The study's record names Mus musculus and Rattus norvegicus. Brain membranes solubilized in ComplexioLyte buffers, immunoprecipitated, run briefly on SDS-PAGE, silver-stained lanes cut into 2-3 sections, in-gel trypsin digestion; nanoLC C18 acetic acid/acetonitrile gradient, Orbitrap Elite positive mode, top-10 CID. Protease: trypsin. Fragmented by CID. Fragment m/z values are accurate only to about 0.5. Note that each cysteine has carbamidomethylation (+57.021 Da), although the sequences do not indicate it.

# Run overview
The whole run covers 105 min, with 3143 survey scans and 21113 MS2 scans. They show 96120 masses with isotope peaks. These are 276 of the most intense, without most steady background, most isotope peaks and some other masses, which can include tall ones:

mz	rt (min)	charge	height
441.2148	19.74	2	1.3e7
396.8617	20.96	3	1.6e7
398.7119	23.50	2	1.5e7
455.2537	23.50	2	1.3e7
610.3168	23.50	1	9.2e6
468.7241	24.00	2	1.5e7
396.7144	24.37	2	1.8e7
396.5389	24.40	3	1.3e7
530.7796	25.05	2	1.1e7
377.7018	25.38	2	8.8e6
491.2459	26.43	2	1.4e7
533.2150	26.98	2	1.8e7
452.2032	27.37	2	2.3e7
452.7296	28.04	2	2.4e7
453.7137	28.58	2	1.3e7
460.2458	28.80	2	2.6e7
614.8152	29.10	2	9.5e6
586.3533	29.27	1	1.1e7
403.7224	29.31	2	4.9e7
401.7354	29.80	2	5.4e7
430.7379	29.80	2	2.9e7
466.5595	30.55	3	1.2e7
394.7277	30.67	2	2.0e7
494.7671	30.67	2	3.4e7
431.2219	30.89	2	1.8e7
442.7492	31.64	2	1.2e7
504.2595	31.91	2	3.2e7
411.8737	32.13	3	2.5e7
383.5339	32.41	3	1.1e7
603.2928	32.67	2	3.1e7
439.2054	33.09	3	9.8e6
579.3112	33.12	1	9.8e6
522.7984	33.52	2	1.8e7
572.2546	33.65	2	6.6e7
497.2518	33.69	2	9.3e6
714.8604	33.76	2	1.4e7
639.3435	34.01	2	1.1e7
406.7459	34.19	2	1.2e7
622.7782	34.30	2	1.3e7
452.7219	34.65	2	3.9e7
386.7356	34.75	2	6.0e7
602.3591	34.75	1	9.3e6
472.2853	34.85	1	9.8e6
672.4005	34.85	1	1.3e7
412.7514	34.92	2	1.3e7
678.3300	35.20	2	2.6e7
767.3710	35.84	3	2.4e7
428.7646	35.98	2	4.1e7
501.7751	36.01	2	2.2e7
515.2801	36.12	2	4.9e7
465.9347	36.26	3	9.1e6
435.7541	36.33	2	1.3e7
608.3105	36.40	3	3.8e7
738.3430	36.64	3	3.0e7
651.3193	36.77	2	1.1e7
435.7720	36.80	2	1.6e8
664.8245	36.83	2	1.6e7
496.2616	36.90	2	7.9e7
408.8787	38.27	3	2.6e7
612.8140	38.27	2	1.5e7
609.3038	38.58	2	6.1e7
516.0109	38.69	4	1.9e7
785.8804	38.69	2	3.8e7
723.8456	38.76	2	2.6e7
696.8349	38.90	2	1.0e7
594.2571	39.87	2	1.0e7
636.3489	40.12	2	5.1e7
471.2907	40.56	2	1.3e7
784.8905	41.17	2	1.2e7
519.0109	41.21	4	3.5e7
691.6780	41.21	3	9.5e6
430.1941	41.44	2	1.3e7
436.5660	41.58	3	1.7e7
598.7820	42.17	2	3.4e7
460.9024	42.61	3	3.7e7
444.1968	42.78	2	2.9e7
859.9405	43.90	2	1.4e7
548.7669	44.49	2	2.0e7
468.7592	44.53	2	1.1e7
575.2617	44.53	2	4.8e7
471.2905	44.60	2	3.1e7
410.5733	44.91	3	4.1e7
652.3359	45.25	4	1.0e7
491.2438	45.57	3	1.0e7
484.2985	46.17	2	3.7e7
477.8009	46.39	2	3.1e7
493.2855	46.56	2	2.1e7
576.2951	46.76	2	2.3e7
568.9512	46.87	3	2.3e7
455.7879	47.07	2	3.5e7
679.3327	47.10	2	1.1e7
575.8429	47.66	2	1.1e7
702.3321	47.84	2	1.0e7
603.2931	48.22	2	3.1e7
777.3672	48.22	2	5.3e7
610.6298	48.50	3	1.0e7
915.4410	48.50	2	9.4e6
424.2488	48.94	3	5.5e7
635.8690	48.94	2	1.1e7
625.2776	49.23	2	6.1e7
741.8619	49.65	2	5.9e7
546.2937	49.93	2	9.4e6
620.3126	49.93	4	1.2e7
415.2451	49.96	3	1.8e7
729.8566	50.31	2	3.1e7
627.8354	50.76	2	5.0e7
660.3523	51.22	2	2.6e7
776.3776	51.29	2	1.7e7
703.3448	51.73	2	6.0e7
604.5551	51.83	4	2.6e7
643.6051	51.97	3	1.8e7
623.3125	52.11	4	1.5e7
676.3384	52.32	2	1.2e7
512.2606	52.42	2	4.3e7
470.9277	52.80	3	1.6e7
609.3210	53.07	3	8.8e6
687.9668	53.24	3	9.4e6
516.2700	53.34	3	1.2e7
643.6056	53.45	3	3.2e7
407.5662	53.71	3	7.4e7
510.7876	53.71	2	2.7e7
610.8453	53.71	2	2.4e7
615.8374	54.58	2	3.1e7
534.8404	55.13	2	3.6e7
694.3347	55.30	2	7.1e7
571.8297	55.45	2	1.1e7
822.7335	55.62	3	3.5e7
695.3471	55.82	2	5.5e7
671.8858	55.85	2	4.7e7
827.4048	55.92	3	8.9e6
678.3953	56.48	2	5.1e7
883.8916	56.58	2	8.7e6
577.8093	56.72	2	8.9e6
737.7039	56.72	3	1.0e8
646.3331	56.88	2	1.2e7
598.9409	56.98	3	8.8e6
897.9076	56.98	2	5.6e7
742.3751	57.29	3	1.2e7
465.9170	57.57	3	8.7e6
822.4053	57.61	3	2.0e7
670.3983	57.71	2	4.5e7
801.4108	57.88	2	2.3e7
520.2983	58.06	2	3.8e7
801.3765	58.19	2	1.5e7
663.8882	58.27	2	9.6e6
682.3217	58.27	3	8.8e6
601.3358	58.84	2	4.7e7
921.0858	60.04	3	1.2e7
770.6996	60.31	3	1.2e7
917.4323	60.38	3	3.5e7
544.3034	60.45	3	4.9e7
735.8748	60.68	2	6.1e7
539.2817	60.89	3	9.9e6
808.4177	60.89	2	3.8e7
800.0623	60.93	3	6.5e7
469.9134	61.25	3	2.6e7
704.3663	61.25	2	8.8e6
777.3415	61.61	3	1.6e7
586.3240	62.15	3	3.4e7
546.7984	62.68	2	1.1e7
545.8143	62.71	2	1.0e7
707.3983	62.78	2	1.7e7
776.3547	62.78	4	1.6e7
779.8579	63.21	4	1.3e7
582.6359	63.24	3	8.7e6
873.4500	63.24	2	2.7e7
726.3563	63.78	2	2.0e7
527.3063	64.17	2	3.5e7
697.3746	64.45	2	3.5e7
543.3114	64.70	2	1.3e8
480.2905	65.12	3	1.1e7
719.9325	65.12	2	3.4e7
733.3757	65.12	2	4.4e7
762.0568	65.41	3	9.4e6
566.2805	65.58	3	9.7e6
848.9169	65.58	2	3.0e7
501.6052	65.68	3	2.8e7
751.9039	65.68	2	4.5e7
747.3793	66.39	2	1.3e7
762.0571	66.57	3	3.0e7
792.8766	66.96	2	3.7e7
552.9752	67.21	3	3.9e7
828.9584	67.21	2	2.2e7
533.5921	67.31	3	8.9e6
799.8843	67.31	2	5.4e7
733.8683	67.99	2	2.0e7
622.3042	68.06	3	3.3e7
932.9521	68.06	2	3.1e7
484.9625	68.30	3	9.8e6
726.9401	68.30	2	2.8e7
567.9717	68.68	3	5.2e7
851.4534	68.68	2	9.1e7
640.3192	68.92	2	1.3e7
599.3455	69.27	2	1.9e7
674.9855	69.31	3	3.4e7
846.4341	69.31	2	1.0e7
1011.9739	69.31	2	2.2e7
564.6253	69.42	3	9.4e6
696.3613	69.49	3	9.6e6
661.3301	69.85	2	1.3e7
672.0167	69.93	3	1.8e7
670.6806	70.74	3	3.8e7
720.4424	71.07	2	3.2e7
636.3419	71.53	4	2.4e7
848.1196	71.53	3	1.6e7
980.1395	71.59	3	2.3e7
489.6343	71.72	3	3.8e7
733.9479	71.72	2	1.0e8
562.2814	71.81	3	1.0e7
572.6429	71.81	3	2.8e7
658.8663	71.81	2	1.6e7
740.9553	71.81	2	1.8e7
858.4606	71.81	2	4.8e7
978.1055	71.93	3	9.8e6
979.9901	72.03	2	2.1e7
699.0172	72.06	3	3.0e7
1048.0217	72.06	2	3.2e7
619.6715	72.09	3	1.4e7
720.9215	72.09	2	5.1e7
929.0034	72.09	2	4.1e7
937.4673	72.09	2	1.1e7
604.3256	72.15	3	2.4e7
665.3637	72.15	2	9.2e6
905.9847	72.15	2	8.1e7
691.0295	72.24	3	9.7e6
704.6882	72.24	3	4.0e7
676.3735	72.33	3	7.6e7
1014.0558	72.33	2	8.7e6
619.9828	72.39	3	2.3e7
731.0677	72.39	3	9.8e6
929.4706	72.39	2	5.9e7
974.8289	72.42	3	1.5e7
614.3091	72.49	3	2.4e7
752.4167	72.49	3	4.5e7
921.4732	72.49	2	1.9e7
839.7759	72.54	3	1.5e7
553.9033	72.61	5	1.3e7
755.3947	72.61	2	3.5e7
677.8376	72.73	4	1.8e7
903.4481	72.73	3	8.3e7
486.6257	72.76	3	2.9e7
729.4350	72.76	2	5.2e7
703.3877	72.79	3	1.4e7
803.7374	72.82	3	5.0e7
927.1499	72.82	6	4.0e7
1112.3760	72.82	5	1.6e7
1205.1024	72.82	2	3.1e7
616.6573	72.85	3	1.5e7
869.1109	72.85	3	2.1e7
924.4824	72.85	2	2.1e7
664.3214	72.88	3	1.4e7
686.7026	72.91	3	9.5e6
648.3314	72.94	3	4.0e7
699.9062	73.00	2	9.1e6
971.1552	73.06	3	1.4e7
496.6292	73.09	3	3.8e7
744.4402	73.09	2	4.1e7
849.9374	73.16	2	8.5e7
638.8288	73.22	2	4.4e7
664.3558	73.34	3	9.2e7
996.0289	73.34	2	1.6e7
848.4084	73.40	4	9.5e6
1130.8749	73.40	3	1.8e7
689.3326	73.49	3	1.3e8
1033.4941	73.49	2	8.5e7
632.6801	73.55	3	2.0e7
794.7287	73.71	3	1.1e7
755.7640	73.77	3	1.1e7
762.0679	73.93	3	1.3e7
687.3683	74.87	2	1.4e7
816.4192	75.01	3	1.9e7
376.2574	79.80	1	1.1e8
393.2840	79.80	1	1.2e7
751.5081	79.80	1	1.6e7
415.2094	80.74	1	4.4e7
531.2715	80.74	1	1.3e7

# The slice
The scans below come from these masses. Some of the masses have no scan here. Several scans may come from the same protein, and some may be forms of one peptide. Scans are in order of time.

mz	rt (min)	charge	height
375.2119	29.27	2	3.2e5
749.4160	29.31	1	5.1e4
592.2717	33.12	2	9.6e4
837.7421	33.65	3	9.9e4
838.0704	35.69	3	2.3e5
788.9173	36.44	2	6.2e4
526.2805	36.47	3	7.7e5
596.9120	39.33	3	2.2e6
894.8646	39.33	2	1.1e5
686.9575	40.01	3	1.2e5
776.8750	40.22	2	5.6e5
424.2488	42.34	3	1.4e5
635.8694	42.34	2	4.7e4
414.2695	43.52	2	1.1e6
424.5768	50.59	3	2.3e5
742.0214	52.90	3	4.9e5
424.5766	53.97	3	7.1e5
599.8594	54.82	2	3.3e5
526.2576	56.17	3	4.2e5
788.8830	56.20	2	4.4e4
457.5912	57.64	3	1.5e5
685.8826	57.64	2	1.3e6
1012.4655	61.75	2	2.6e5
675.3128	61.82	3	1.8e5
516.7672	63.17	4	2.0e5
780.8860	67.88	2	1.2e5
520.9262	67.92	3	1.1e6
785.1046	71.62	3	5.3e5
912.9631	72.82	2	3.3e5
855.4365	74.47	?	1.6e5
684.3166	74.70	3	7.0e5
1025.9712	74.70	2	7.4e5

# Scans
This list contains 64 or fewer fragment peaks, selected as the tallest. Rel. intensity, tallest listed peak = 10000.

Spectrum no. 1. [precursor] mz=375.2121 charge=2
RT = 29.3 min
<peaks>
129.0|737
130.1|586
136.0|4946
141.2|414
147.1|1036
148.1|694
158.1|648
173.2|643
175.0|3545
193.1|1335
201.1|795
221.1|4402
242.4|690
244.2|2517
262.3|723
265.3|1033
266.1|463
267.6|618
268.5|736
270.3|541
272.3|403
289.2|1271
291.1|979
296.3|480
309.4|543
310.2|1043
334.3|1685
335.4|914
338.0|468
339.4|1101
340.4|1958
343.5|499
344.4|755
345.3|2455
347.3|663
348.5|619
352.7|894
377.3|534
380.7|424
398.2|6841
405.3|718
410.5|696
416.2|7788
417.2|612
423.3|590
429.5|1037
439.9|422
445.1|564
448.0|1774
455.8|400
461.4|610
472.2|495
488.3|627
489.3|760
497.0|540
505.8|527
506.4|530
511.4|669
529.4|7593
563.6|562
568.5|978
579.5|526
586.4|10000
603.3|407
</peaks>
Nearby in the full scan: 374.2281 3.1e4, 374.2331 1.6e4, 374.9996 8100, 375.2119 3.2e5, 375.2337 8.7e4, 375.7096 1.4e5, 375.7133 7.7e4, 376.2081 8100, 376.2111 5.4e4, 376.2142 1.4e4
ID: YGIATPK
Probability correct: 0.99
From: Glutamate receptor 2 (Gria2, P23819) (or a close relative)
Annotation: 147.1 = y1; 244.2 = y2; 345.3 = y3; 416.2 = y4; 529.4 = y5; 265.3 = y5 2+; 586.4 = y6; 221.1 = b2; 334.3 = b3; 405.3 = b4; 603.3 = b6; 511.4 = y5-H2O; 488.3 = b5-H2O; 193.1 = a2; 417.2 = y4 iso1

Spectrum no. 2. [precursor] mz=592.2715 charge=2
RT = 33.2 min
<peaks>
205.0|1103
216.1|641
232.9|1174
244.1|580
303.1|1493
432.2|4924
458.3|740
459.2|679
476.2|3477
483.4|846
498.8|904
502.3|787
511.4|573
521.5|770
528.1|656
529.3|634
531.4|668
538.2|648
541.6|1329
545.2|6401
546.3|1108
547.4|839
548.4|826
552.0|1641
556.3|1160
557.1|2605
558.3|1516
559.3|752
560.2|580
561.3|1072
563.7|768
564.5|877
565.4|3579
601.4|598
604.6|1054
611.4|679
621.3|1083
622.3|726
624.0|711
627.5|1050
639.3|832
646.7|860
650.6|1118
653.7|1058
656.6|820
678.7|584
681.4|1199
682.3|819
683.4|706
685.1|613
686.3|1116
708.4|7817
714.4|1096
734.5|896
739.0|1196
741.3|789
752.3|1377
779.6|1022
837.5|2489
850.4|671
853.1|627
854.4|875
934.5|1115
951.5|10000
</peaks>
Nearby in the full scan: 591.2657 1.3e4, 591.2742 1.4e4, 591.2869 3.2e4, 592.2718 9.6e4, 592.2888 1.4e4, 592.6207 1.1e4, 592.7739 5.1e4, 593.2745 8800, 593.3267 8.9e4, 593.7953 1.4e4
ID: TMNEYIEQR
Probability correct: 0.99
From: Glutamate receptor 2 (Gria2, P23819) (or a close relative)
Annotation: 303.1 = y2; 432.2 = y3; 545.2 = y4; 708.4 = y5; 837.5 = y6; 951.5 = y7; 476.2 = b4; 639.3 = b5; 752.3 = b6; 216.1 = b2-NH3; 458.3 = b4-H2O; 621.3 = b5-H2O; 205.0 = a2; 546.3 = y4 iso1

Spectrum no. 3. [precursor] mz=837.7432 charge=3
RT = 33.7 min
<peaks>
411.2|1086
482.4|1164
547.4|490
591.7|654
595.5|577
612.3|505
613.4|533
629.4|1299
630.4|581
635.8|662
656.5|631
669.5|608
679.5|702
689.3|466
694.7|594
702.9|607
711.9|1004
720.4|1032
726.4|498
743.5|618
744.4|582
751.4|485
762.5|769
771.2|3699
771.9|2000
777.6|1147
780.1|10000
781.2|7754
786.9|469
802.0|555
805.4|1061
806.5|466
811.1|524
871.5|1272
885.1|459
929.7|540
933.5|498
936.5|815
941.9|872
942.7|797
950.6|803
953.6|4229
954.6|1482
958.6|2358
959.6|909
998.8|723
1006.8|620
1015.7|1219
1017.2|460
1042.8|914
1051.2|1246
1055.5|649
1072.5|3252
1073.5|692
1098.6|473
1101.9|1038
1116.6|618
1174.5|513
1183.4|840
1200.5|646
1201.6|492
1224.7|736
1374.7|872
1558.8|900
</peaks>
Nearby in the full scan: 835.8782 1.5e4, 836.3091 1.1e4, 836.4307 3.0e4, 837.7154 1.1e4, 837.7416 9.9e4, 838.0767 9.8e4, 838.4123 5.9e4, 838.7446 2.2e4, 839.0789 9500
ID: VAKNAQNINPSSSQNSQNFATYK
Probability correct: 0.99
From: Glutamate receptor 2 (Gria2, P23819)
Annotation: 411.2 = y3; 482.4 = y4; 629.4 = y5; 743.5 = y6; 871.5 = y7; 958.6 = y8; 1072.5 = y9; 1200.5 = y10; 1374.7 = y12; 1558.8 = y14; 780.1 = y14 2+; 950.6 = y17 2+; 953.6 = b9; 1224.7 = b12; 656.5 = b13 2+; 720.4 = b14 2+; 777.6 = b15 2+; 1015.7 = b19 2+; 1051.2 = b20 2+; 1101.9 = b21 2+; 1183.4 = b22 2+; 1055.5 = y9-NH3; 771.2 = y14-H2O 2+; 936.5 = b9-NH3; 630.4 = y5 iso1; 954.6 = b9 iso1; 959.6 = y8 iso1; 1073.5 = y9 iso1; 1201.6 = y10 iso1

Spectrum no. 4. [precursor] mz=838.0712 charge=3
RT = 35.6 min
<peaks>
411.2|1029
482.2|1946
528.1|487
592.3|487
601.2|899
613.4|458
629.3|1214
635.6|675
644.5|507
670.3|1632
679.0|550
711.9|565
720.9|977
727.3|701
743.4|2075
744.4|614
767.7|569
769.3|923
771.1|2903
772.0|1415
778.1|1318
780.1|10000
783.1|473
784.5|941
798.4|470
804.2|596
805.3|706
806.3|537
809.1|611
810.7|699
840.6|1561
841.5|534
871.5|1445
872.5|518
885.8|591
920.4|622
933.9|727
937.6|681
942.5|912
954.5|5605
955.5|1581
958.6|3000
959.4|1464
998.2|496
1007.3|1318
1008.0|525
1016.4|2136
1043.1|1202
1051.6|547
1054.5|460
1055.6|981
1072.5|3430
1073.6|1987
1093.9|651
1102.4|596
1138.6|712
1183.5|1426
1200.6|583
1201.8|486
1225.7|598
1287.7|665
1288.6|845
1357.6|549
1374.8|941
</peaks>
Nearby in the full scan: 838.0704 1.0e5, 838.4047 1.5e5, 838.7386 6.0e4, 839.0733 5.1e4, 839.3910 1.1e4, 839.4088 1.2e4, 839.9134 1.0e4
ID: VAKN[Deamidated]AQNINPSSSQNSQNFATYK
Probability correct: 0.40
Close rivals: VAKNAQN[Deamidated]INPSSSQNSQNFATYK - 0.35; VAKNAQ[Deamidated]NINPSSSQNSQNFATYK - 0.15
Too few site-determining ions to place the modification firmly.
From: Glutamate receptor 2 (Gria2, P23819)
Annotation (best match): 411.2 = y3; 482.2 = y4; 629.3 = y5; 743.4 = y6; 871.5 = y7; 958.6 = y8; 1072.5 = y9; 1200.6 = y10; 601.2 = y10 2+; 1287.7 = y11; 644.5 = y11 2+; 1374.8 = y12; 780.1 = y14 2+; 727.3 = b7; 840.6 = b8; 954.5 = b9; 1138.6 = b11; 1225.7 = b12; 720.9 = b14 2+; 778.1 = b15 2+; 942.5 = b18 2+; 1016.4 = b19 2+; 1054.5 = y9-H2O; 1055.6 = y9-NH3; 771.1 = y14-H2O 2+; 937.6 = b9-NH3; 1007.3 = b19-H2O 2+; 1183.5 = b22 2+ or y10-NH3; 744.4 = y6 iso1; 841.5 = b8 iso1; 872.5 = y7 iso1; 955.5 = b9 iso1; 959.4 = y8 iso1; 1073.6 = y9 iso1

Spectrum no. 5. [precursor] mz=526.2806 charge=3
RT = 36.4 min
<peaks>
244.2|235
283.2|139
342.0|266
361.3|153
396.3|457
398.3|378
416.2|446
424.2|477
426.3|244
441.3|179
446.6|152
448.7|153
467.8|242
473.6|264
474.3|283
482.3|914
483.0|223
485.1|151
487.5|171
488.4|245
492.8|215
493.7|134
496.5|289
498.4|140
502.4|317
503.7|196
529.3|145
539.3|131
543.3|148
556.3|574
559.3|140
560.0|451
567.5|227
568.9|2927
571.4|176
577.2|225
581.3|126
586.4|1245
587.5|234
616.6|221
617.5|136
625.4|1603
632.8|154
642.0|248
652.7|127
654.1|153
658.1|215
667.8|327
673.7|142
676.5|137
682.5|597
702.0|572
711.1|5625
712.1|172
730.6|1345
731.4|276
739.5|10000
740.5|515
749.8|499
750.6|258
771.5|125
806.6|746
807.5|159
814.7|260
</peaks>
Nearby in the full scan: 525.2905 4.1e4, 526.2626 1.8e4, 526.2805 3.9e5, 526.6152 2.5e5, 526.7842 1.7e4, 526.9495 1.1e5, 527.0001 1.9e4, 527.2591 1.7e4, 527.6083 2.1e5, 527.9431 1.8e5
Against scan 1, the neutral mass is about 827.41 Da heavier. Recurring here: that scan's y2, y4 and y6.
ID: VGGNLDSKGYGIATPK
Probability correct: 0.99
From: Glutamate receptor 2 (Gria2, P23819) (or a close relative)
Annotation: 244.2 = y2; 416.2 = y4; 586.4 = y6; 806.6 = y8; 467.8 = y9 2+; 568.9 = y11 2+; 682.5 = y13 2+; 711.1 = y14 2+; 739.5 = y15 2+; 556.3 = b6; 496.5 = b10 2+; 398.3 = y4-H2O; 730.6 = y15-H2O 2+; 625.4 = y12 2+ or b7-H2O; 587.5 = y6 iso1; 807.5 = y8 iso1

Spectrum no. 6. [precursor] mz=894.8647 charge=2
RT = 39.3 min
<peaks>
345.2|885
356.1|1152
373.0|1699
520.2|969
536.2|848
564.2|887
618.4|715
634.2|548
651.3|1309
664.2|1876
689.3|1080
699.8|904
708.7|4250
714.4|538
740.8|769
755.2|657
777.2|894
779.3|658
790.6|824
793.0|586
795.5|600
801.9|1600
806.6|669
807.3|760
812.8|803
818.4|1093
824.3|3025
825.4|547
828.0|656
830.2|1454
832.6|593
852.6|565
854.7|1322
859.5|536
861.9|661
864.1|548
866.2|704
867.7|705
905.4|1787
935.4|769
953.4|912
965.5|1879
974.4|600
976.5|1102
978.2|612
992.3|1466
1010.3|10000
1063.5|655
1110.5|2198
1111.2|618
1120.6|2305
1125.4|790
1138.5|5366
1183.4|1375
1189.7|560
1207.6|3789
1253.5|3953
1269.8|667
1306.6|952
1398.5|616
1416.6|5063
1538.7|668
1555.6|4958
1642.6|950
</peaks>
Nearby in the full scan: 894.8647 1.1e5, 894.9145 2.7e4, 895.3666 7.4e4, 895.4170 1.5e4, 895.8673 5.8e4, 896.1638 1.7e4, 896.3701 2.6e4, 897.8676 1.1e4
ID: WWYDKGECGSGGGDSK
Probability correct: 0.99
From: Glutamate receptor 2 (Gria2, P23819) (or a close relative)
Annotation: 520.2 = y6; 664.2 = y8; 824.3 = y9; 953.4 = y10; 1010.3 = y11; 1138.5 = y12; 1253.5 = y13; 1416.6 = y14; 708.7 = y14 2+; 801.9 = y15 2+; 373.0 = b2; 536.2 = b3; 651.3 = b4; 779.3 = b5; 965.5 = b7; 1125.4 = b8; 1555.6 = b14; 1642.6 = b15; 807.3 = y9-NH3; 935.4 = y10-H2O; 992.3 = y11-H2O; 618.4 = y13-H2O 2+; 1398.5 = y14-H2O; 699.8 = y14-H2O 2+; 793.0 = y15-H2O 2+; 634.2 = b4-NH3; 818.4 = b6-H2O; 345.2 = a2; 825.4 = y9 iso1

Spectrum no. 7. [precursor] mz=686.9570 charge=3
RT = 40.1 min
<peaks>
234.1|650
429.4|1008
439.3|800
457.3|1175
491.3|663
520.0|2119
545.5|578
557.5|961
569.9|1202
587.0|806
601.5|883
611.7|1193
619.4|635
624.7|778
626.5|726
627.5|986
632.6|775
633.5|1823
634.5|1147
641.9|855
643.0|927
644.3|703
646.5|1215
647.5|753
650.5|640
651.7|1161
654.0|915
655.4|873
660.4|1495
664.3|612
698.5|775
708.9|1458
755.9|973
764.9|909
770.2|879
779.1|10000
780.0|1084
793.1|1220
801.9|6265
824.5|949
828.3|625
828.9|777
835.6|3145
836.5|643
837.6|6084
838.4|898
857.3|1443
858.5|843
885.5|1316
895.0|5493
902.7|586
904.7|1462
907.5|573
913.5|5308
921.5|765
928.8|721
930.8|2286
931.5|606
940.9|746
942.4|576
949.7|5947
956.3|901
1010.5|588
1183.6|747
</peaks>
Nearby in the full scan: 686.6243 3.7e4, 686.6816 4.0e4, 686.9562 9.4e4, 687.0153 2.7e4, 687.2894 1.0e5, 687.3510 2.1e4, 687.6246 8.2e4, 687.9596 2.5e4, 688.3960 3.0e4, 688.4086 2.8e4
Against scan 6, the neutral mass is about 270.13 Da heavier. Shared peaks include that scan's y6, y8, y9, y11, y14 2+ and y15 2+. Shifted by that mass: scan 6's b4 to 921.5 (b6 here).
ID: [Formyl]-NKWWYDKGECGSGGGDSK
Probability correct: 0.70
Close rivals: NK[Formyl]WWYDKGECGSGGGDSK - 0.15
Too few site-determining ions to place the modification firmly.
From: Glutamate receptor 2 (Gria2, P23819) (or a close relative)
Annotation (best match): 234.1 = y2; 520.0 = y6; 664.3 = y8; 824.5 = y9; 1010.5 = y11; 569.9 = y12 2+; 627.5 = y13 2+; 708.9 = y14 2+; 801.9 = y15 2+; 895.0 = y16 2+; 457.3 = b3; 921.5 = b6; 698.5 = b10 2+; 770.2 = b12 2+; 913.5 = b16 2+; 793.1 = y15-H2O 2+; 439.3 = b3-H2O; 429.4 = a3

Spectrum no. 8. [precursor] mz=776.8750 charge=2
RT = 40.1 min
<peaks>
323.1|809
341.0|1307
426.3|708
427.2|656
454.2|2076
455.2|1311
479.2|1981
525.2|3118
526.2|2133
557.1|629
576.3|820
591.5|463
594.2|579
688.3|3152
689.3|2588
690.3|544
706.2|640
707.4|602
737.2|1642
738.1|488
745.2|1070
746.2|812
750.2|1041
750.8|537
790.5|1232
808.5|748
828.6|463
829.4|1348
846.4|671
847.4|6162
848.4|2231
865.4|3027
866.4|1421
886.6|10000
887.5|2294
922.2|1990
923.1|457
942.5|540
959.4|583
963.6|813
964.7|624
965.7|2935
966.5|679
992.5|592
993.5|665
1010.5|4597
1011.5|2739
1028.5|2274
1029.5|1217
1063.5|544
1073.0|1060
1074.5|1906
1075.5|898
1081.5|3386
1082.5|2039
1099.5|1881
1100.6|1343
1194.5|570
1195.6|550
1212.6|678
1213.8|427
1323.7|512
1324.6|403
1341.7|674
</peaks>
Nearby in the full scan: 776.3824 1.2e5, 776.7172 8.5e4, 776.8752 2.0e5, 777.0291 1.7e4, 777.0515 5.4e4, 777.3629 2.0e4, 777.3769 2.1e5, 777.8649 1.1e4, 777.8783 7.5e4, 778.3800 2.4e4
ID: QTEIAYGT[Dehydrated]LDSGSTK
Probability correct: 0.85
From: Glutamate receptor 2 (Gria2, P23819) (or a close relative)
Annotation: 479.2 = y5; 594.2 = y6; 790.5 = y8; 847.4 = y9; 1010.5 = y10; 1081.5 = y11; 1194.5 = y12; 1323.7 = y13; 706.2 = b6; 846.4 = b8; 959.4 = b9; 1074.5 = b10; 576.3 = y6-H2O; 992.5 = y10-H2O; 993.5 = y10-NH3; 1063.5 = y11-H2O; 341.0 = b3-H2O; 454.2 = b4-H2O; 525.2 = b5-H2O; 688.3 = b6-H2O; 942.5 = b9-NH3; 829.4 = y9-H2O or b8-NH3; 848.4 = y9 iso1; 1011.5 = y10 iso1; 1075.5 = b10 iso1; 1082.5 = y11 iso1; 1324.6 = y13 iso1

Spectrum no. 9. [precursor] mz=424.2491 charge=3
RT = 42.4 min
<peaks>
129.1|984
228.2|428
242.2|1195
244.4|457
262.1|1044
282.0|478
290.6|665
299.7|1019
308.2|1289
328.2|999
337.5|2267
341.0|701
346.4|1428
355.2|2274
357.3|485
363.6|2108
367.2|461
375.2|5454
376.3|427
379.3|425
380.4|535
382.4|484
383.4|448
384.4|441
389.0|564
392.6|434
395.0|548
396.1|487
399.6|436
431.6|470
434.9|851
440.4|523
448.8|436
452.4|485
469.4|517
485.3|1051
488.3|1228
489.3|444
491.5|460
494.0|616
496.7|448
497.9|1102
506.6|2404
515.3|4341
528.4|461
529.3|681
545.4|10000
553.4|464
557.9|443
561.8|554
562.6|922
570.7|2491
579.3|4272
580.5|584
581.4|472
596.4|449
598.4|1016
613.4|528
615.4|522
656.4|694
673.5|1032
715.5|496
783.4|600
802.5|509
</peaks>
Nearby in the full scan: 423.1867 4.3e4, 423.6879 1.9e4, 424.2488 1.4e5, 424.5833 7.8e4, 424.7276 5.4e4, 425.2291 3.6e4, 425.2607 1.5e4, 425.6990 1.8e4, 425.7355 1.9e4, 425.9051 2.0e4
ID: LKLNEQGLLDK
Probability correct: 0.99
From: Glutamate receptor 2 (Gria2, P23819) (or a close relative)
Annotation: 262.1 = y2; 375.2 = y3; 488.3 = y4; 545.4 = y5; 673.5 = y6; 337.5 = y6 2+; 802.5 = y7; 515.3 = y9 2+; 579.3 = y10 2+; 242.2 = b2; 469.4 = b4; 598.4 = b5; 299.7 = b5 2+; 363.6 = b6 2+; 783.4 = b7; 448.8 = b8 2+; 129.1 = y1-H2O; 357.3 = y3-H2O; 328.2 = y6-H2O 2+; 376.3 = y3 iso1; 489.3 = y4 iso1

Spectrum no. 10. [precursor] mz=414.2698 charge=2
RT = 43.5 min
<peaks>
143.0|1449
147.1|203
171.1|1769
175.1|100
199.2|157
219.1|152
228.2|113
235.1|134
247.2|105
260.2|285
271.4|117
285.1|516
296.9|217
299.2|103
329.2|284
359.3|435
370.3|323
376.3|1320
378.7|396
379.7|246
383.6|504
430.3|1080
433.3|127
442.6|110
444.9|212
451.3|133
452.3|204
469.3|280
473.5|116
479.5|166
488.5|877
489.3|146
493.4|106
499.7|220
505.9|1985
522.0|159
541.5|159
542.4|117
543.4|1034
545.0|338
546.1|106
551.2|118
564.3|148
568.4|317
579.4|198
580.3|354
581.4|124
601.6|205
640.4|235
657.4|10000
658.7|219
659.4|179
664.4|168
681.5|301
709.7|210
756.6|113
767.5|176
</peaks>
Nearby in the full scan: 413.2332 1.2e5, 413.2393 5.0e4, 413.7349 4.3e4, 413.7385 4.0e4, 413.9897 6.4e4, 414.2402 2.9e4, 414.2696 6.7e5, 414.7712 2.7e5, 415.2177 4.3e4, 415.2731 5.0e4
ID: AVNLAVLK
Probability correct: 0.99
From: Glutamate receptor 2 (Gria2, P23819) (or a close relative)
Annotation: 147.1 = y1; 260.2 = y2; 359.3 = y3; 430.3 = y4; 543.4 = y5; 657.4 = y6; 329.2 = y6 2+; 378.7 = y7 2+; 171.1 = b2; 285.1 = b3; 469.3 = b5; 568.4 = b6; 681.5 = b7; 640.4 = y6-NH3; 452.3 = b5-NH3; 143.0 = a2

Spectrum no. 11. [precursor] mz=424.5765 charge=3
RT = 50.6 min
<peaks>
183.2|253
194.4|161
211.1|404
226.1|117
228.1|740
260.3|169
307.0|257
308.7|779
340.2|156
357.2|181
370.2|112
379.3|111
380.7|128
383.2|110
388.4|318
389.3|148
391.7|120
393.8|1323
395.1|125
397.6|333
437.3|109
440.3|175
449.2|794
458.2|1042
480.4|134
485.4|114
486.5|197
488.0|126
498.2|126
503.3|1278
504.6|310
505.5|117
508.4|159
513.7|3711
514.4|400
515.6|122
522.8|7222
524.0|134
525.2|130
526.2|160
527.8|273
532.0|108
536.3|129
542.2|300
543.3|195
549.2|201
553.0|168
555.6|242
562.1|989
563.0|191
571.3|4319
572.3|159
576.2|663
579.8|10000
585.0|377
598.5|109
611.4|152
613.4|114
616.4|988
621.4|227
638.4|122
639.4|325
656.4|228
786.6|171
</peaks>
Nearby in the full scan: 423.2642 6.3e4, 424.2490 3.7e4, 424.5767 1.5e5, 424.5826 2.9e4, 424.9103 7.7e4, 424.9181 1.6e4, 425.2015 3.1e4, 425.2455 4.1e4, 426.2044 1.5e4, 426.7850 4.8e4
ID: LNEQ[Deamidated]GLLDKLK
Probability correct: 0.99
From: Glutamate receptor 2 (Gria2, P23819) (or a close relative)
Annotation: 388.4 = y3; 503.3 = y4; 616.4 = y5; 308.7 = y5 2+; 393.8 = y7 2+; 522.8 = y9 2+; 579.8 = y10 2+; 228.1 = b2; 656.4 = b6; 211.1 = b2-NH3; 458.2 = y8 2+ or a4

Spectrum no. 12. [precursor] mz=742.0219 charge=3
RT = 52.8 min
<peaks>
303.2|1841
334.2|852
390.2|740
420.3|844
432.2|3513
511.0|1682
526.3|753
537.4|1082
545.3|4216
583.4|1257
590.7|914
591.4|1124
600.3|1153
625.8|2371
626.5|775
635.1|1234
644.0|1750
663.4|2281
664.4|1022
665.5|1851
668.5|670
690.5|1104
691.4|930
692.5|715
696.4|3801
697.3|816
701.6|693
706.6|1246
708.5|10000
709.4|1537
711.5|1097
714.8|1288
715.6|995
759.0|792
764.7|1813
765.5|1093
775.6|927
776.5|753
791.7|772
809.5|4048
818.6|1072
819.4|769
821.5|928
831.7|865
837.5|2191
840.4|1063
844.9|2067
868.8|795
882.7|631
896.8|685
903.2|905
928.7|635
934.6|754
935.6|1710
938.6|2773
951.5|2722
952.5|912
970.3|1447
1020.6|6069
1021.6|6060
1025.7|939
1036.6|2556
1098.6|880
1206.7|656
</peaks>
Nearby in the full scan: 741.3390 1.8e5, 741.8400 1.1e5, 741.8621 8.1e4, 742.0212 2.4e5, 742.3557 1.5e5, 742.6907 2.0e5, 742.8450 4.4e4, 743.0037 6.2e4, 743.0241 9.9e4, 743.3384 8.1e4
Relative to scan 2, this peptide measures about 1040.52 Da heavier. Recurring here: that scan's y2, y3, y4, y6 and y7.
ID: GKYAYLLESTM[Oxidation]NEYIEQR
Probability correct: 0.99
From: Glutamate receptor 2 (Gria2, P23819) (or a close relative)
Annotation: 303.2 = y2; 432.2 = y3; 545.3 = y4; 837.5 = y6; 951.5 = y7; 1098.6 = y8; 600.3 = y9 2+; 644.0 = y10 2+; 821.5 = y13 2+; 903.2 = y14 2+; 420.3 = b4; 583.4 = b5; 696.4 = b6; 809.5 = b7; 759.0 = b13 2+; 840.4 = b14 2+; 934.6 = y7-NH3; 591.4 = y9-H2O 2+; 708.5 = y5 or y11 2+; 938.6 = y15 2+ or b8; 1025.7 = b17 2+ or b9; 697.3 = b6 iso1; 952.5 = y7 iso1

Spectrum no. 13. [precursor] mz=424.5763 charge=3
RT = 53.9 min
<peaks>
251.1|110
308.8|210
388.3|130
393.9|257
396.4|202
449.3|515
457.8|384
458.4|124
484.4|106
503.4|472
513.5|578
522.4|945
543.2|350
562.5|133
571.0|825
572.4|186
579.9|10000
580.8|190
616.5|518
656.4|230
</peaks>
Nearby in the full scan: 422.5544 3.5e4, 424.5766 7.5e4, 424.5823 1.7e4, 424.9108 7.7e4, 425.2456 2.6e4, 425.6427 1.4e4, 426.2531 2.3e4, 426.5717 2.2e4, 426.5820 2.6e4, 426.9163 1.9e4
The same precursor as scan 11, but 3 min later. A modification may sit on another residue here, which would move the fragments between the two sites. Recurring here: that scan's b6, y4, y5, y5 2+, y7 2+, y9 2+ and y10 2+.
ID: LN[Deamidated]EQGLLDKLK
Probability correct: 0.90
Close rivals: LNEQ[Deamidated]GLLDKLK - 0.05
Too few site-determining ions to place the modification firmly.
From: Glutamate receptor 2 (Gria2, P23819) (or a close relative)
Annotation (best match): 503.4 = y4; 616.5 = y5; 308.8 = y5 2+; 393.9 = y7 2+; 457.8 = y8 2+; 522.4 = y9 2+; 579.9 = y10 2+; 543.2 = b5; 656.4 = b6; 513.5 = y9-H2O 2+; 571.0 = y10-H2O 2+

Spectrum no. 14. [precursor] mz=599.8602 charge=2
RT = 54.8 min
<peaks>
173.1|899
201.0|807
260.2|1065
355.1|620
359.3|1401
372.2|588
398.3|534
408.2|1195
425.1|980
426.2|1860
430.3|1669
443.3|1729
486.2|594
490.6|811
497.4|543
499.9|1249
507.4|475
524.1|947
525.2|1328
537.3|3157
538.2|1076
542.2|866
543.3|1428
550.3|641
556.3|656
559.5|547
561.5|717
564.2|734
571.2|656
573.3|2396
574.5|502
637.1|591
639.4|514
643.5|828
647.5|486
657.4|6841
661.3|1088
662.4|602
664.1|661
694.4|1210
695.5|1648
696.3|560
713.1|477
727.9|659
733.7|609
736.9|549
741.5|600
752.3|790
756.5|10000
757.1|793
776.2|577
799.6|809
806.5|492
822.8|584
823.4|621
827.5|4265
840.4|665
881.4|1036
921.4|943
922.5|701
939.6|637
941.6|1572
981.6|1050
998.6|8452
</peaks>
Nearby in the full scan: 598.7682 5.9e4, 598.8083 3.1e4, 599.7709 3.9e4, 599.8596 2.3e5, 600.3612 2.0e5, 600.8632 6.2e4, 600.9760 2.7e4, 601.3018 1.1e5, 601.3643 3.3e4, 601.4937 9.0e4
Against scan 10, the neutral mass is about 371.18 Da heavier. Shared peaks include scan 10's y2, y3, y4, y5 and y6. Shifted by that mass: that scan's b2 to 542.2 (b6 here), b5 to 840.4 (b9 here), b6 to 939.6 (b10 here).
ID: SLGNAVNLAVLK
Probability correct: 0.99
From: Glutamate receptor 2 (Gria2, P23819) (or a close relative)
Annotation: 260.2 = y2; 359.3 = y3; 430.3 = y4; 543.3 = y5; 657.4 = y6; 756.5 = y7; 827.5 = y8; 941.6 = y9; 998.6 = y10; 499.9 = y10 2+; 556.3 = y11 2+; 201.0 = b2; 372.2 = b4; 443.3 = b5; 542.2 = b6; 840.4 = b9; 939.6 = b10; 981.6 = y10-NH3; 355.1 = b4-NH3; 425.1 = b5-H2O; 426.2 = b5-NH3; 525.2 = b6-NH3; 752.3 = b8-NH3; 823.4 = b9-NH3; 921.4 = b10-H2O; 173.1 = a2

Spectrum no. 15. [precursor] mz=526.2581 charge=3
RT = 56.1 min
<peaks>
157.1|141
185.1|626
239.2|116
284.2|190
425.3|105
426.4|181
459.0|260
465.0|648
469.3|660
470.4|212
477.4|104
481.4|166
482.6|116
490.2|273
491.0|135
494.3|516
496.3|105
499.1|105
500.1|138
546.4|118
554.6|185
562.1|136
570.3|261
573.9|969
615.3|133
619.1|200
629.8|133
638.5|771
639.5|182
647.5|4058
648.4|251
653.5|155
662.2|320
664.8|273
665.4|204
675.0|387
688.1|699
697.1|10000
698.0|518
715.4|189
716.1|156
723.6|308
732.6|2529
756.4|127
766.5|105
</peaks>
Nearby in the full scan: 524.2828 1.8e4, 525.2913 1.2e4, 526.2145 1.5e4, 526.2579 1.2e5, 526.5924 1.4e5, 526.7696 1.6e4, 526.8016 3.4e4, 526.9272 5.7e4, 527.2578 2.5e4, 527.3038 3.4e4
ID: IAVFDKM[Oxidation]WTYMR
Probability correct: 0.99
From: Glutamate receptor 2 (Gria2, P23819)
Annotation: 469.3 = y3; 570.3 = y4; 573.9 = y8 2+; 647.5 = y9 2+; 697.1 = y10 2+; 465.0 = y10 3+; 732.6 = y11 2+; 185.1 = b2; 470.4 = y3 iso1

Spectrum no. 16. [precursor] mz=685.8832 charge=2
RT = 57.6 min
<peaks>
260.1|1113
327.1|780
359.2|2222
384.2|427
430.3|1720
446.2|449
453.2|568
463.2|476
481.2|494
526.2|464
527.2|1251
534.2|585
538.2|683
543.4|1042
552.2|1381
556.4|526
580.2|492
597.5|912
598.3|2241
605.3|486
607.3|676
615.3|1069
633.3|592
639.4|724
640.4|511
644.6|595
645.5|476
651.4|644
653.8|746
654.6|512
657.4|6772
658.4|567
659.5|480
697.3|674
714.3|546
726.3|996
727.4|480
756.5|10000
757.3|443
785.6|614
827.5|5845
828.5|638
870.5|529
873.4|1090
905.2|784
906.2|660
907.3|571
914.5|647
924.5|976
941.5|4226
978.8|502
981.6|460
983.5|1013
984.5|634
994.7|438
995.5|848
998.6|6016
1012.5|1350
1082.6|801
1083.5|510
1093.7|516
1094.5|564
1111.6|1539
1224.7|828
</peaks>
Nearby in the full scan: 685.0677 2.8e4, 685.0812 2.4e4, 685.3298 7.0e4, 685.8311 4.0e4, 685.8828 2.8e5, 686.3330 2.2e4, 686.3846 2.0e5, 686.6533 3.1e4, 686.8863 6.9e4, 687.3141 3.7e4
ID: GS[Formyl]SLGNAVNLAVLK
Probability correct: 0.45
Close rivals: GSS[Formyl]LGNAVNLAVLK - 0.35
Too few site-determining ions to place the modification firmly.
From: Glutamate receptor 2 (Gria2, P23819) (or a close relative), if the peptide is right
Annotation (best match): 359.2 = y3; 543.4 = y5; 657.4 = y6; 756.5 = y7; 827.5 = y8; 941.5 = y9; 998.6 = y10; 556.4 = y11 2+; 615.3 = b7; 714.3 = b8; 1012.5 = b11; 1224.7 = b13; 639.4 = y6-H2O; 526.2 = b6-H2O; 527.2 = b6-NH3; 598.3 = b7-NH3; 697.3 = b8-NH3; 995.5 = b11-NH3; 1094.5 = b12-NH3; 260.1 = b3 or y2; 430.3 = y4 or b5; 924.5 = b10-NH3 or y9-NH3; 1111.6 = b12 or y11; 658.4 = y6 iso1; 757.3 = y7 iso1

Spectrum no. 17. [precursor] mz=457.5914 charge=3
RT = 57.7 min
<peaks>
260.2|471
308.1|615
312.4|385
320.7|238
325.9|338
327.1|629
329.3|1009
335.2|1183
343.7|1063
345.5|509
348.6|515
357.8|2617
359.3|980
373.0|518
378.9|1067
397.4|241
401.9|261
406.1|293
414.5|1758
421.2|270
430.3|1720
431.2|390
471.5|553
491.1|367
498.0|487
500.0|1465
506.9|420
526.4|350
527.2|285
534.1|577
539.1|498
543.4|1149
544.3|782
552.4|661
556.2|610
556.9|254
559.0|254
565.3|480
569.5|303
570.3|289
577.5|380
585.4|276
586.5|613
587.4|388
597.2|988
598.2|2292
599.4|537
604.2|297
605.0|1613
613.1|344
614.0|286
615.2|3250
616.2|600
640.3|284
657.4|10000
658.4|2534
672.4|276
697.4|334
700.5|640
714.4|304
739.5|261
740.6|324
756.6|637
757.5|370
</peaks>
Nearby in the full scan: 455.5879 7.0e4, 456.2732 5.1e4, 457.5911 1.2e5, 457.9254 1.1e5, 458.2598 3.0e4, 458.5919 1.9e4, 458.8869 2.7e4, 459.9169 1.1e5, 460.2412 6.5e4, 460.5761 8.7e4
ID: GSS[Formyl]LGNAVNLAVLK
Probability correct: 0.35
Close rivals: GS[Formyl]SLGNAVNLAVLK - 0.20; [Formyl]-GSSLGNAVNLAVLK - 0.15
Too few site-determining ions to place the modification firmly.
From: Glutamate receptor 2 (Gria2, P23819) (or a close relative), if the peptide is right
Annotation (best match): 359.3 = y3; 543.4 = y5; 657.4 = y6; 329.3 = y6 2+; 756.6 = y7; 378.9 = y7 2+; 414.5 = y8 2+; 500.0 = y10 2+; 615.2 = b7; 714.4 = b8; 357.8 = b8 2+; 605.0 = y12-H2O 2+; 598.2 = b7-NH3; 430.3 = b5 or y4; 616.2 = b7 iso1; 658.4 = y6 iso1; 757.5 = y7 iso1

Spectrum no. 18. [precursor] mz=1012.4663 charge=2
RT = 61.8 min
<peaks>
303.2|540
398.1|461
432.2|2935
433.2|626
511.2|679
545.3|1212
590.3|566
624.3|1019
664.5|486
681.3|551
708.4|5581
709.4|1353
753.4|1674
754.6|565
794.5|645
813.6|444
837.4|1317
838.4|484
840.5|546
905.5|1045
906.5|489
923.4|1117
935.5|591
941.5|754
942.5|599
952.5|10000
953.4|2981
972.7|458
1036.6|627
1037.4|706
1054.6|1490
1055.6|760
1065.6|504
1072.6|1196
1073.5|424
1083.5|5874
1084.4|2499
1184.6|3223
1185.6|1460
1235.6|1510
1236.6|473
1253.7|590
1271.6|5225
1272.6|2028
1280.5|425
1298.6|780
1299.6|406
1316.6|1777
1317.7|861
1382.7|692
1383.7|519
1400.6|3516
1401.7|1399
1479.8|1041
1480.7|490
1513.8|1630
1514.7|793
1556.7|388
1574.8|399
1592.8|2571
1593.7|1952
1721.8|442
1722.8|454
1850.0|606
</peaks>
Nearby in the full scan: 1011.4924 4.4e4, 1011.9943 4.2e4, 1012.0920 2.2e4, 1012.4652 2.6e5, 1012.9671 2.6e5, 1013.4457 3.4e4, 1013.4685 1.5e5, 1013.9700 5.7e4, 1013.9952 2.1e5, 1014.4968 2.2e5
Compared with scan 2, the neutral mass is about 840.39 Da heavier. Recurring here: scan 2's y2, y3, y4, y5 and y6. Moved by the same mass: scan 2's b4 to 1316.6 (b11 here), b5 to 1479.8 (b12 here), b6 to 1592.8 (b13 here).
ID: YAYLLESTMN[Deamidated]EYIEQR
Probability correct: 0.95
From: Glutamate receptor 2 (Gria2, P23819) (or a close relative)
Annotation: 303.2 = y2; 432.2 = y3; 545.3 = y4; 708.4 = y5; 837.4 = y6; 952.5 = y7; 1083.5 = y8; 1184.6 = y9; 1271.6 = y10; 1400.6 = y11; 1513.8 = y12; 398.1 = b3; 511.2 = b4; 624.3 = b5; 753.4 = b6; 840.5 = b7; 941.5 = b8; 1072.6 = b9; 1316.6 = b11; 1479.8 = b12; 1592.8 = b13; 1721.8 = b14; 1850.0 = b15; 935.5 = y7-NH3; 1065.6 = y8-H2O; 1253.7 = y10-H2O; 1382.7 = y11-H2O; 923.4 = b8-H2O; 1054.6 = b9-H2O; 1298.6 = b11-H2O; 1574.8 = b13-H2O; 433.2 = y3 iso1; 709.4 = y5 iso1; 754.6 = b6 iso1; 838.4 = y6 iso1; 953.4 = y7 iso1; 1055.6 = b9-H2O iso1; 1073.5 = b9 iso1; 1084.4 = y8 iso1; 1185.6 = y9 iso1; 1272.6 = y10 iso1; 1317.7 = b11 iso1; 1383.7 = y11-H2O iso1; 1401.7 = y11 iso1; 1480.7 = b12 iso1; 1514.7 = y12 iso1; 1593.7 = b13 iso1; 1722.8 = b14 iso1

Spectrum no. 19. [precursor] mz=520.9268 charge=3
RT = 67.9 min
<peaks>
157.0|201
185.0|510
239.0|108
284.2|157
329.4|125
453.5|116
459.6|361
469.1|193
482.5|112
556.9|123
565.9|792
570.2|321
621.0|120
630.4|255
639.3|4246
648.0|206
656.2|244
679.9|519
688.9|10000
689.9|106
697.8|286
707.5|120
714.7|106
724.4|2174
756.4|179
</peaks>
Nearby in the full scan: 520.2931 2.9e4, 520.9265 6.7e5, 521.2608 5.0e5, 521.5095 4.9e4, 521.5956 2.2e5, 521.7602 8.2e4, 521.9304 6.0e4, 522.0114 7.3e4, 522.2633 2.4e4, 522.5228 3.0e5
Compared with scan 15, the neutral mass is about 15.99 Da lighter. The peaks in common include scan 15's b2 and y4. Shifted by that mass, divided by the ion's charge: scan 15's y8 2+ to 565.9, y9 2+ to 639.3, y10 2+ to 688.9, y10 3+ to 459.6, y11 2+ to 724.4.
ID: IAVFDKMWTYMR
Probability correct: 0.99
From: Glutamate receptor 2 (Gria2, P23819)
Annotation: 570.2 = y4; 565.9 = y8 2+; 639.3 = y9 2+; 688.9 = y10 2+; 459.6 = y10 3+; 724.4 = y11 2+; 185.0 = b2; 630.4 = y9-H2O 2+; 679.9 = y10-H2O 2+

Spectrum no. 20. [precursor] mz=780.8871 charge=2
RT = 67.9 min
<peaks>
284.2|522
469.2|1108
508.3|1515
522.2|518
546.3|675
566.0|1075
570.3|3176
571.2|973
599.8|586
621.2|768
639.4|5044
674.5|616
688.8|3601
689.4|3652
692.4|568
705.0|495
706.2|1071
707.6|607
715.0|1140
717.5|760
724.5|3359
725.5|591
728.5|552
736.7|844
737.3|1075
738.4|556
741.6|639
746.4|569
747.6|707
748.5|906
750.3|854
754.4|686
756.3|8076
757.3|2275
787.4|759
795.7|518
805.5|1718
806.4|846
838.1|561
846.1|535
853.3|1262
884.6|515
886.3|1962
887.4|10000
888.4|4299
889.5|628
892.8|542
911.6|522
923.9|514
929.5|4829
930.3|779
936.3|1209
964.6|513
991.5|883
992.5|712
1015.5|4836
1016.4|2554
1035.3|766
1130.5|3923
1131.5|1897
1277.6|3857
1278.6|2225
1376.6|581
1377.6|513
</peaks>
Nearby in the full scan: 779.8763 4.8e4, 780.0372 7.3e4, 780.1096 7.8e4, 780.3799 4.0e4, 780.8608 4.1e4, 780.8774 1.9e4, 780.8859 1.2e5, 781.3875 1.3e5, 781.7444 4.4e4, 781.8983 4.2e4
Same neutral mass as scan 19, at another charge and at about the same time. Recurring here: that scan's y4, y8 2+, y9 2+, y10 2+ and y11 2+.
ID: IAVFDKMWTYMR
Probability correct: 0.99
From: Glutamate receptor 2 (Gria2, P23819)
Annotation: 469.2 = y3; 570.3 = y4; 756.3 = y5; 887.4 = y6; 1015.5 = y7; 508.3 = y7 2+; 1130.5 = y8; 566.0 = y8 2+; 1277.6 = y9; 639.4 = y9 2+; 1376.6 = y10; 688.8 = y10 2+; 724.5 = y11 2+; 284.2 = b3; 546.3 = b5; 674.5 = b6; 805.5 = b7; 991.5 = b8; 787.4 = b7-H2O; 571.2 = y4 iso1; 757.3 = y5 iso1; 806.4 = b7 iso1; 888.4 = y6 iso1; 992.5 = b8 iso1; 1016.4 = y7 iso1; 1131.5 = y8 iso1; 1278.6 = y9 iso1; 1377.6 = y10 iso1

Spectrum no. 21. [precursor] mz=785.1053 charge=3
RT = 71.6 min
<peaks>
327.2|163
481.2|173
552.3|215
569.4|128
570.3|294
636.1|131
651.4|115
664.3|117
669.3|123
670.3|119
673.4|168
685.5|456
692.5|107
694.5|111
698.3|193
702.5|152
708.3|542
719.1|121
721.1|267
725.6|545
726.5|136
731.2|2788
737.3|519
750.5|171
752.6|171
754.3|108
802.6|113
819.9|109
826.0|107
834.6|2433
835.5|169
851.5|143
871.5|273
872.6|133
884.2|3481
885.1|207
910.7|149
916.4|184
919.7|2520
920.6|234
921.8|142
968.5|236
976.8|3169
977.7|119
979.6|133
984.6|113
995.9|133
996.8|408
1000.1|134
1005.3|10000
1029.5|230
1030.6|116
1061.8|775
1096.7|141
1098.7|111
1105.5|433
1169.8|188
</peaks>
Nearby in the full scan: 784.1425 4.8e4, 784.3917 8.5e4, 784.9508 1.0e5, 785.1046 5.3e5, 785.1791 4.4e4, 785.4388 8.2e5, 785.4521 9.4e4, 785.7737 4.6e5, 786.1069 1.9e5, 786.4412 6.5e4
ID: GSSLGNAVNLAVLKLNEQGLLDK
Probability correct: 0.99
From: Glutamate receptor 2 (Gria2, P23819) (or a close relative)
Annotation: 1029.5 = y9; 685.5 = y12 2+; 721.1 = y13 2+; 834.6 = y15 2+; 884.2 = y16 2+; 919.7 = y17 2+; 976.8 = y18 2+; 1005.3 = y19 2+; 1061.8 = y20 2+; 708.3 = y20 3+; 1105.5 = y21 2+; 737.3 = y21 3+; 731.2 = y21-H2O 3+; 570.3 = b7-NH3; 1030.6 = y9 iso1

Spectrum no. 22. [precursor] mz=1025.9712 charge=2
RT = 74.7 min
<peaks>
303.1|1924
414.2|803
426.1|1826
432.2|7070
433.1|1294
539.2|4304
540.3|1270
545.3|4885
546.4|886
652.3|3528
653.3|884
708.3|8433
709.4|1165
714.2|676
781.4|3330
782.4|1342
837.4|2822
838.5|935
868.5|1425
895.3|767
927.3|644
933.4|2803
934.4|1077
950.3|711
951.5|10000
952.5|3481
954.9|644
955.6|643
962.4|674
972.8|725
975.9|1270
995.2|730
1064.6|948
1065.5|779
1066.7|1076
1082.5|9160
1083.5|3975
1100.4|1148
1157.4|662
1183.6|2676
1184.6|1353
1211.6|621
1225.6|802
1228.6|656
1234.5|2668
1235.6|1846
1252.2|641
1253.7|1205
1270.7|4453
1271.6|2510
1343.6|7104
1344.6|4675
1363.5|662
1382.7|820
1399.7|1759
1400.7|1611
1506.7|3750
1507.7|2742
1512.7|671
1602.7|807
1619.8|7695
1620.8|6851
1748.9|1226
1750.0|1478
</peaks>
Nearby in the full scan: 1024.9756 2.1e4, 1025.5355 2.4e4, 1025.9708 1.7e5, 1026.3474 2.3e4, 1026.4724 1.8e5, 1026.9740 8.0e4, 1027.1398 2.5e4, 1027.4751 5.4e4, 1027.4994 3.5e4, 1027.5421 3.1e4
Against scan 18, the neutral mass is about 27.01 Da heavier. Shared peaks include that scan's y2, y3, y4, y5 and y6. Moved by the same mass: that scan's b11 to 1343.6, b12 to 1506.7, b13 to 1619.8.
ID: [Formyl]-YAYLLESTMNEYIEQR
Probability correct: 0.90
From: Glutamate receptor 2 (Gria2, P23819) (or a close relative)
Annotation: 303.1 = y2; 432.2 = y3; 545.3 = y4; 708.3 = y5; 837.4 = y6; 951.5 = y7; 1082.5 = y8; 1183.6 = y9; 1270.7 = y10; 1399.7 = y11; 1512.7 = y12; 895.3 = y14 2+; 426.1 = b3; 539.2 = b4; 652.3 = b5; 781.4 = b6; 868.5 = b7; 1100.4 = b9; 1343.6 = b11; 1506.7 = b12; 1619.8 = b13; 414.2 = y3-H2O; 933.4 = y7-H2O; 1382.7 = y11-NH3; 1602.7 = b13-NH3; 433.1 = y3 iso1; 540.3 = b4 iso1; 546.4 = y4 iso1; 653.3 = b5 iso1; 709.4 = y5 iso1; 782.4 = b6 iso1; 838.5 = y6 iso1; 934.4 = y7-H2O iso1; 952.5 = y7 iso1; 1083.5 = y8 iso1; 1184.6 = y9 iso1; 1271.6 = y10 iso1; 1344.6 = b11 iso1; 1400.7 = y11 iso1; 1507.7 = b12 iso1; 1620.8 = b13 iso1

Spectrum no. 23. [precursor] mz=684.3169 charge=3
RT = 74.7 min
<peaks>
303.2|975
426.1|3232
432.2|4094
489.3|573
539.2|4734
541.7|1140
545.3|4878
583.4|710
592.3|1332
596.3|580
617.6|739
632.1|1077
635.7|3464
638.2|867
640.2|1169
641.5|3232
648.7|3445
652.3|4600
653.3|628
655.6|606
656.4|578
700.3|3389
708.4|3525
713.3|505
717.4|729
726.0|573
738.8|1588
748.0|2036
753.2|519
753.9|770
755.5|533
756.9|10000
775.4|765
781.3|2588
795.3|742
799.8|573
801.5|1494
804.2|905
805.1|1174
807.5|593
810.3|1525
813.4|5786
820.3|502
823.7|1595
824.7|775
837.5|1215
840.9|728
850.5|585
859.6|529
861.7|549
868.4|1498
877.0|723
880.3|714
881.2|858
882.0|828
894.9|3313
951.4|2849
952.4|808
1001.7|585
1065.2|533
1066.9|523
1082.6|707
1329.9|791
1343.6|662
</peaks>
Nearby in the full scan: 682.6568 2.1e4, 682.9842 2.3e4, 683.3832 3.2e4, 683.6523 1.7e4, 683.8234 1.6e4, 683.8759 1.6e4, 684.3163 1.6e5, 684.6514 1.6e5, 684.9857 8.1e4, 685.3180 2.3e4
The same neutral mass as scan 22, in a different charge state and at about the same time. Shared peaks include scan 22's y2, y3, y4, y5, y6, y7, y8 and y14 2+.
ID: [Formyl]-YAYLLESTMNEYIEQR
Probability correct: 0.85
From: Glutamate receptor 2 (Gria2, P23819) (or a close relative)
Annotation: 303.2 = y2; 432.2 = y3; 545.3 = y4; 708.4 = y5; 837.5 = y6; 951.4 = y7; 1082.6 = y8; 592.3 = y9 2+; 635.7 = y10 2+; 700.3 = y11 2+; 756.9 = y12 2+; 813.4 = y13 2+; 894.9 = y14 2+; 426.1 = b3; 539.2 = b4; 652.3 = b5; 781.3 = b6; 868.4 = b7; 1343.6 = b11; 753.9 = b12 2+; 810.3 = b13 2+; 820.3 = y6-NH3; 583.4 = y9-H2O 2+; 748.0 = y12-H2O 2+; 801.5 = b13-H2O 2+; 541.7 = y8 2+ or b9-H2O 2+; 653.3 = b5 iso1; 952.4 = y7 iso1

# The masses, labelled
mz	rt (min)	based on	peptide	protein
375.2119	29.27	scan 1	YGIATPK	Gria2 (or a close relative)
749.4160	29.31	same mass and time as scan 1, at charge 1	YGIATPK	Gria2 (or a close relative)
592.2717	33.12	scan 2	TMNEYIEQR	Gria2 (or a close relative)
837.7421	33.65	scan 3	VAKNAQNINPSSSQNSQNFATYK	Gria2
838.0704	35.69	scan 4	VAKN[Deamidated]AQNINPSSSQNSQNFATYK (site uncertain)	Gria2
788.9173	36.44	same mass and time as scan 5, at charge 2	VGGNLDSKGYGIATPK	Gria2 (or a close relative)
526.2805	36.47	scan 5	VGGNLDSKGYGIATPK	Gria2 (or a close relative)
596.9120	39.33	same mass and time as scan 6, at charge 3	WWYDKGECGSGGGDSK	Gria2 (or a close relative)
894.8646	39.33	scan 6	WWYDKGECGSGGGDSK	Gria2 (or a close relative)
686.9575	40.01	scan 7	[Formyl]-NKWWYDKGECGSGGGDSK (site uncertain)	Gria2 (or a close relative)
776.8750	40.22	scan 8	QTEIAYGT[Dehydrated]LDSGSTK	Gria2 (or a close relative)
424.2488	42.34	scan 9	LKLNEQGLLDK	Gria2 (or a close relative)
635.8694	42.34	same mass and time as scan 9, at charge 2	LKLNEQGLLDK	Gria2 (or a close relative)
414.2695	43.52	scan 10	AVNLAVLK	Gria2 (or a close relative)
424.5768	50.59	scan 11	LNEQ[Deamidated]GLLDKLK	Gria2 (or a close relative)
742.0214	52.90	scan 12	GKYAYLLESTM[Oxidation]NEYIEQR	Gria2 (or a close relative)
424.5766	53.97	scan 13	LN[Deamidated]EQGLLDKLK (site uncertain)	Gria2 (or a close relative)
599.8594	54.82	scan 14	SLGNAVNLAVLK	Gria2 (or a close relative)
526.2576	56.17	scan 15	IAVFDKM[Oxidation]WTYMR	Gria2
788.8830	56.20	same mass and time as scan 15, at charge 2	IAVFDKM[Oxidation]WTYMR	Gria2
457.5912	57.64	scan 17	GSS[Formyl]LGNAVNLAVLK (only a guess)	Gria2 (or a close relative), if the peptide is right
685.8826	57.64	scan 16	GS[Formyl]SLGNAVNLAVLK (only a guess)	Gria2 (or a close relative), if the peptide is right
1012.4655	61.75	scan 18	YAYLLESTMN[Deamidated]EYIEQR	Gria2 (or a close relative)
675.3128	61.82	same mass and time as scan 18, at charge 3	YAYLLESTMN[Deamidated]EYIEQR	Gria2 (or a close relative)
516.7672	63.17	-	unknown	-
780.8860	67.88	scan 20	IAVFDKMWTYMR	Gria2
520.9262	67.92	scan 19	IAVFDKMWTYMR	Gria2
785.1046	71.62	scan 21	GSSLGNAVNLAVLKLNEQGLLDK	Gria2 (or a close relative)
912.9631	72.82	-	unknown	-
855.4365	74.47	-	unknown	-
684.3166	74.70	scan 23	[Formyl]-YAYLLESTMNEYIEQR	Gria2 (or a close relative)
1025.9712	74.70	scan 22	[Formyl]-YAYLLESTMNEYIEQR	Gria2 (or a close relative)

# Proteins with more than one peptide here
- Scans 1, 2, 3, 4, 5, 6, 7, 8, 9, 10, 11, 12, 13, 14, 15, 18, 19, 20, 21, 22 and 23: 15 peptides of Glutamate receptor 2 (Gria2, P23819). These scans cover residues 663-677, 685-696, 719-736, 744-802 and 848-870 of its 883 residues. 13 of the peptides could also come from a close relative. Scans 16 and 17 may belong here too.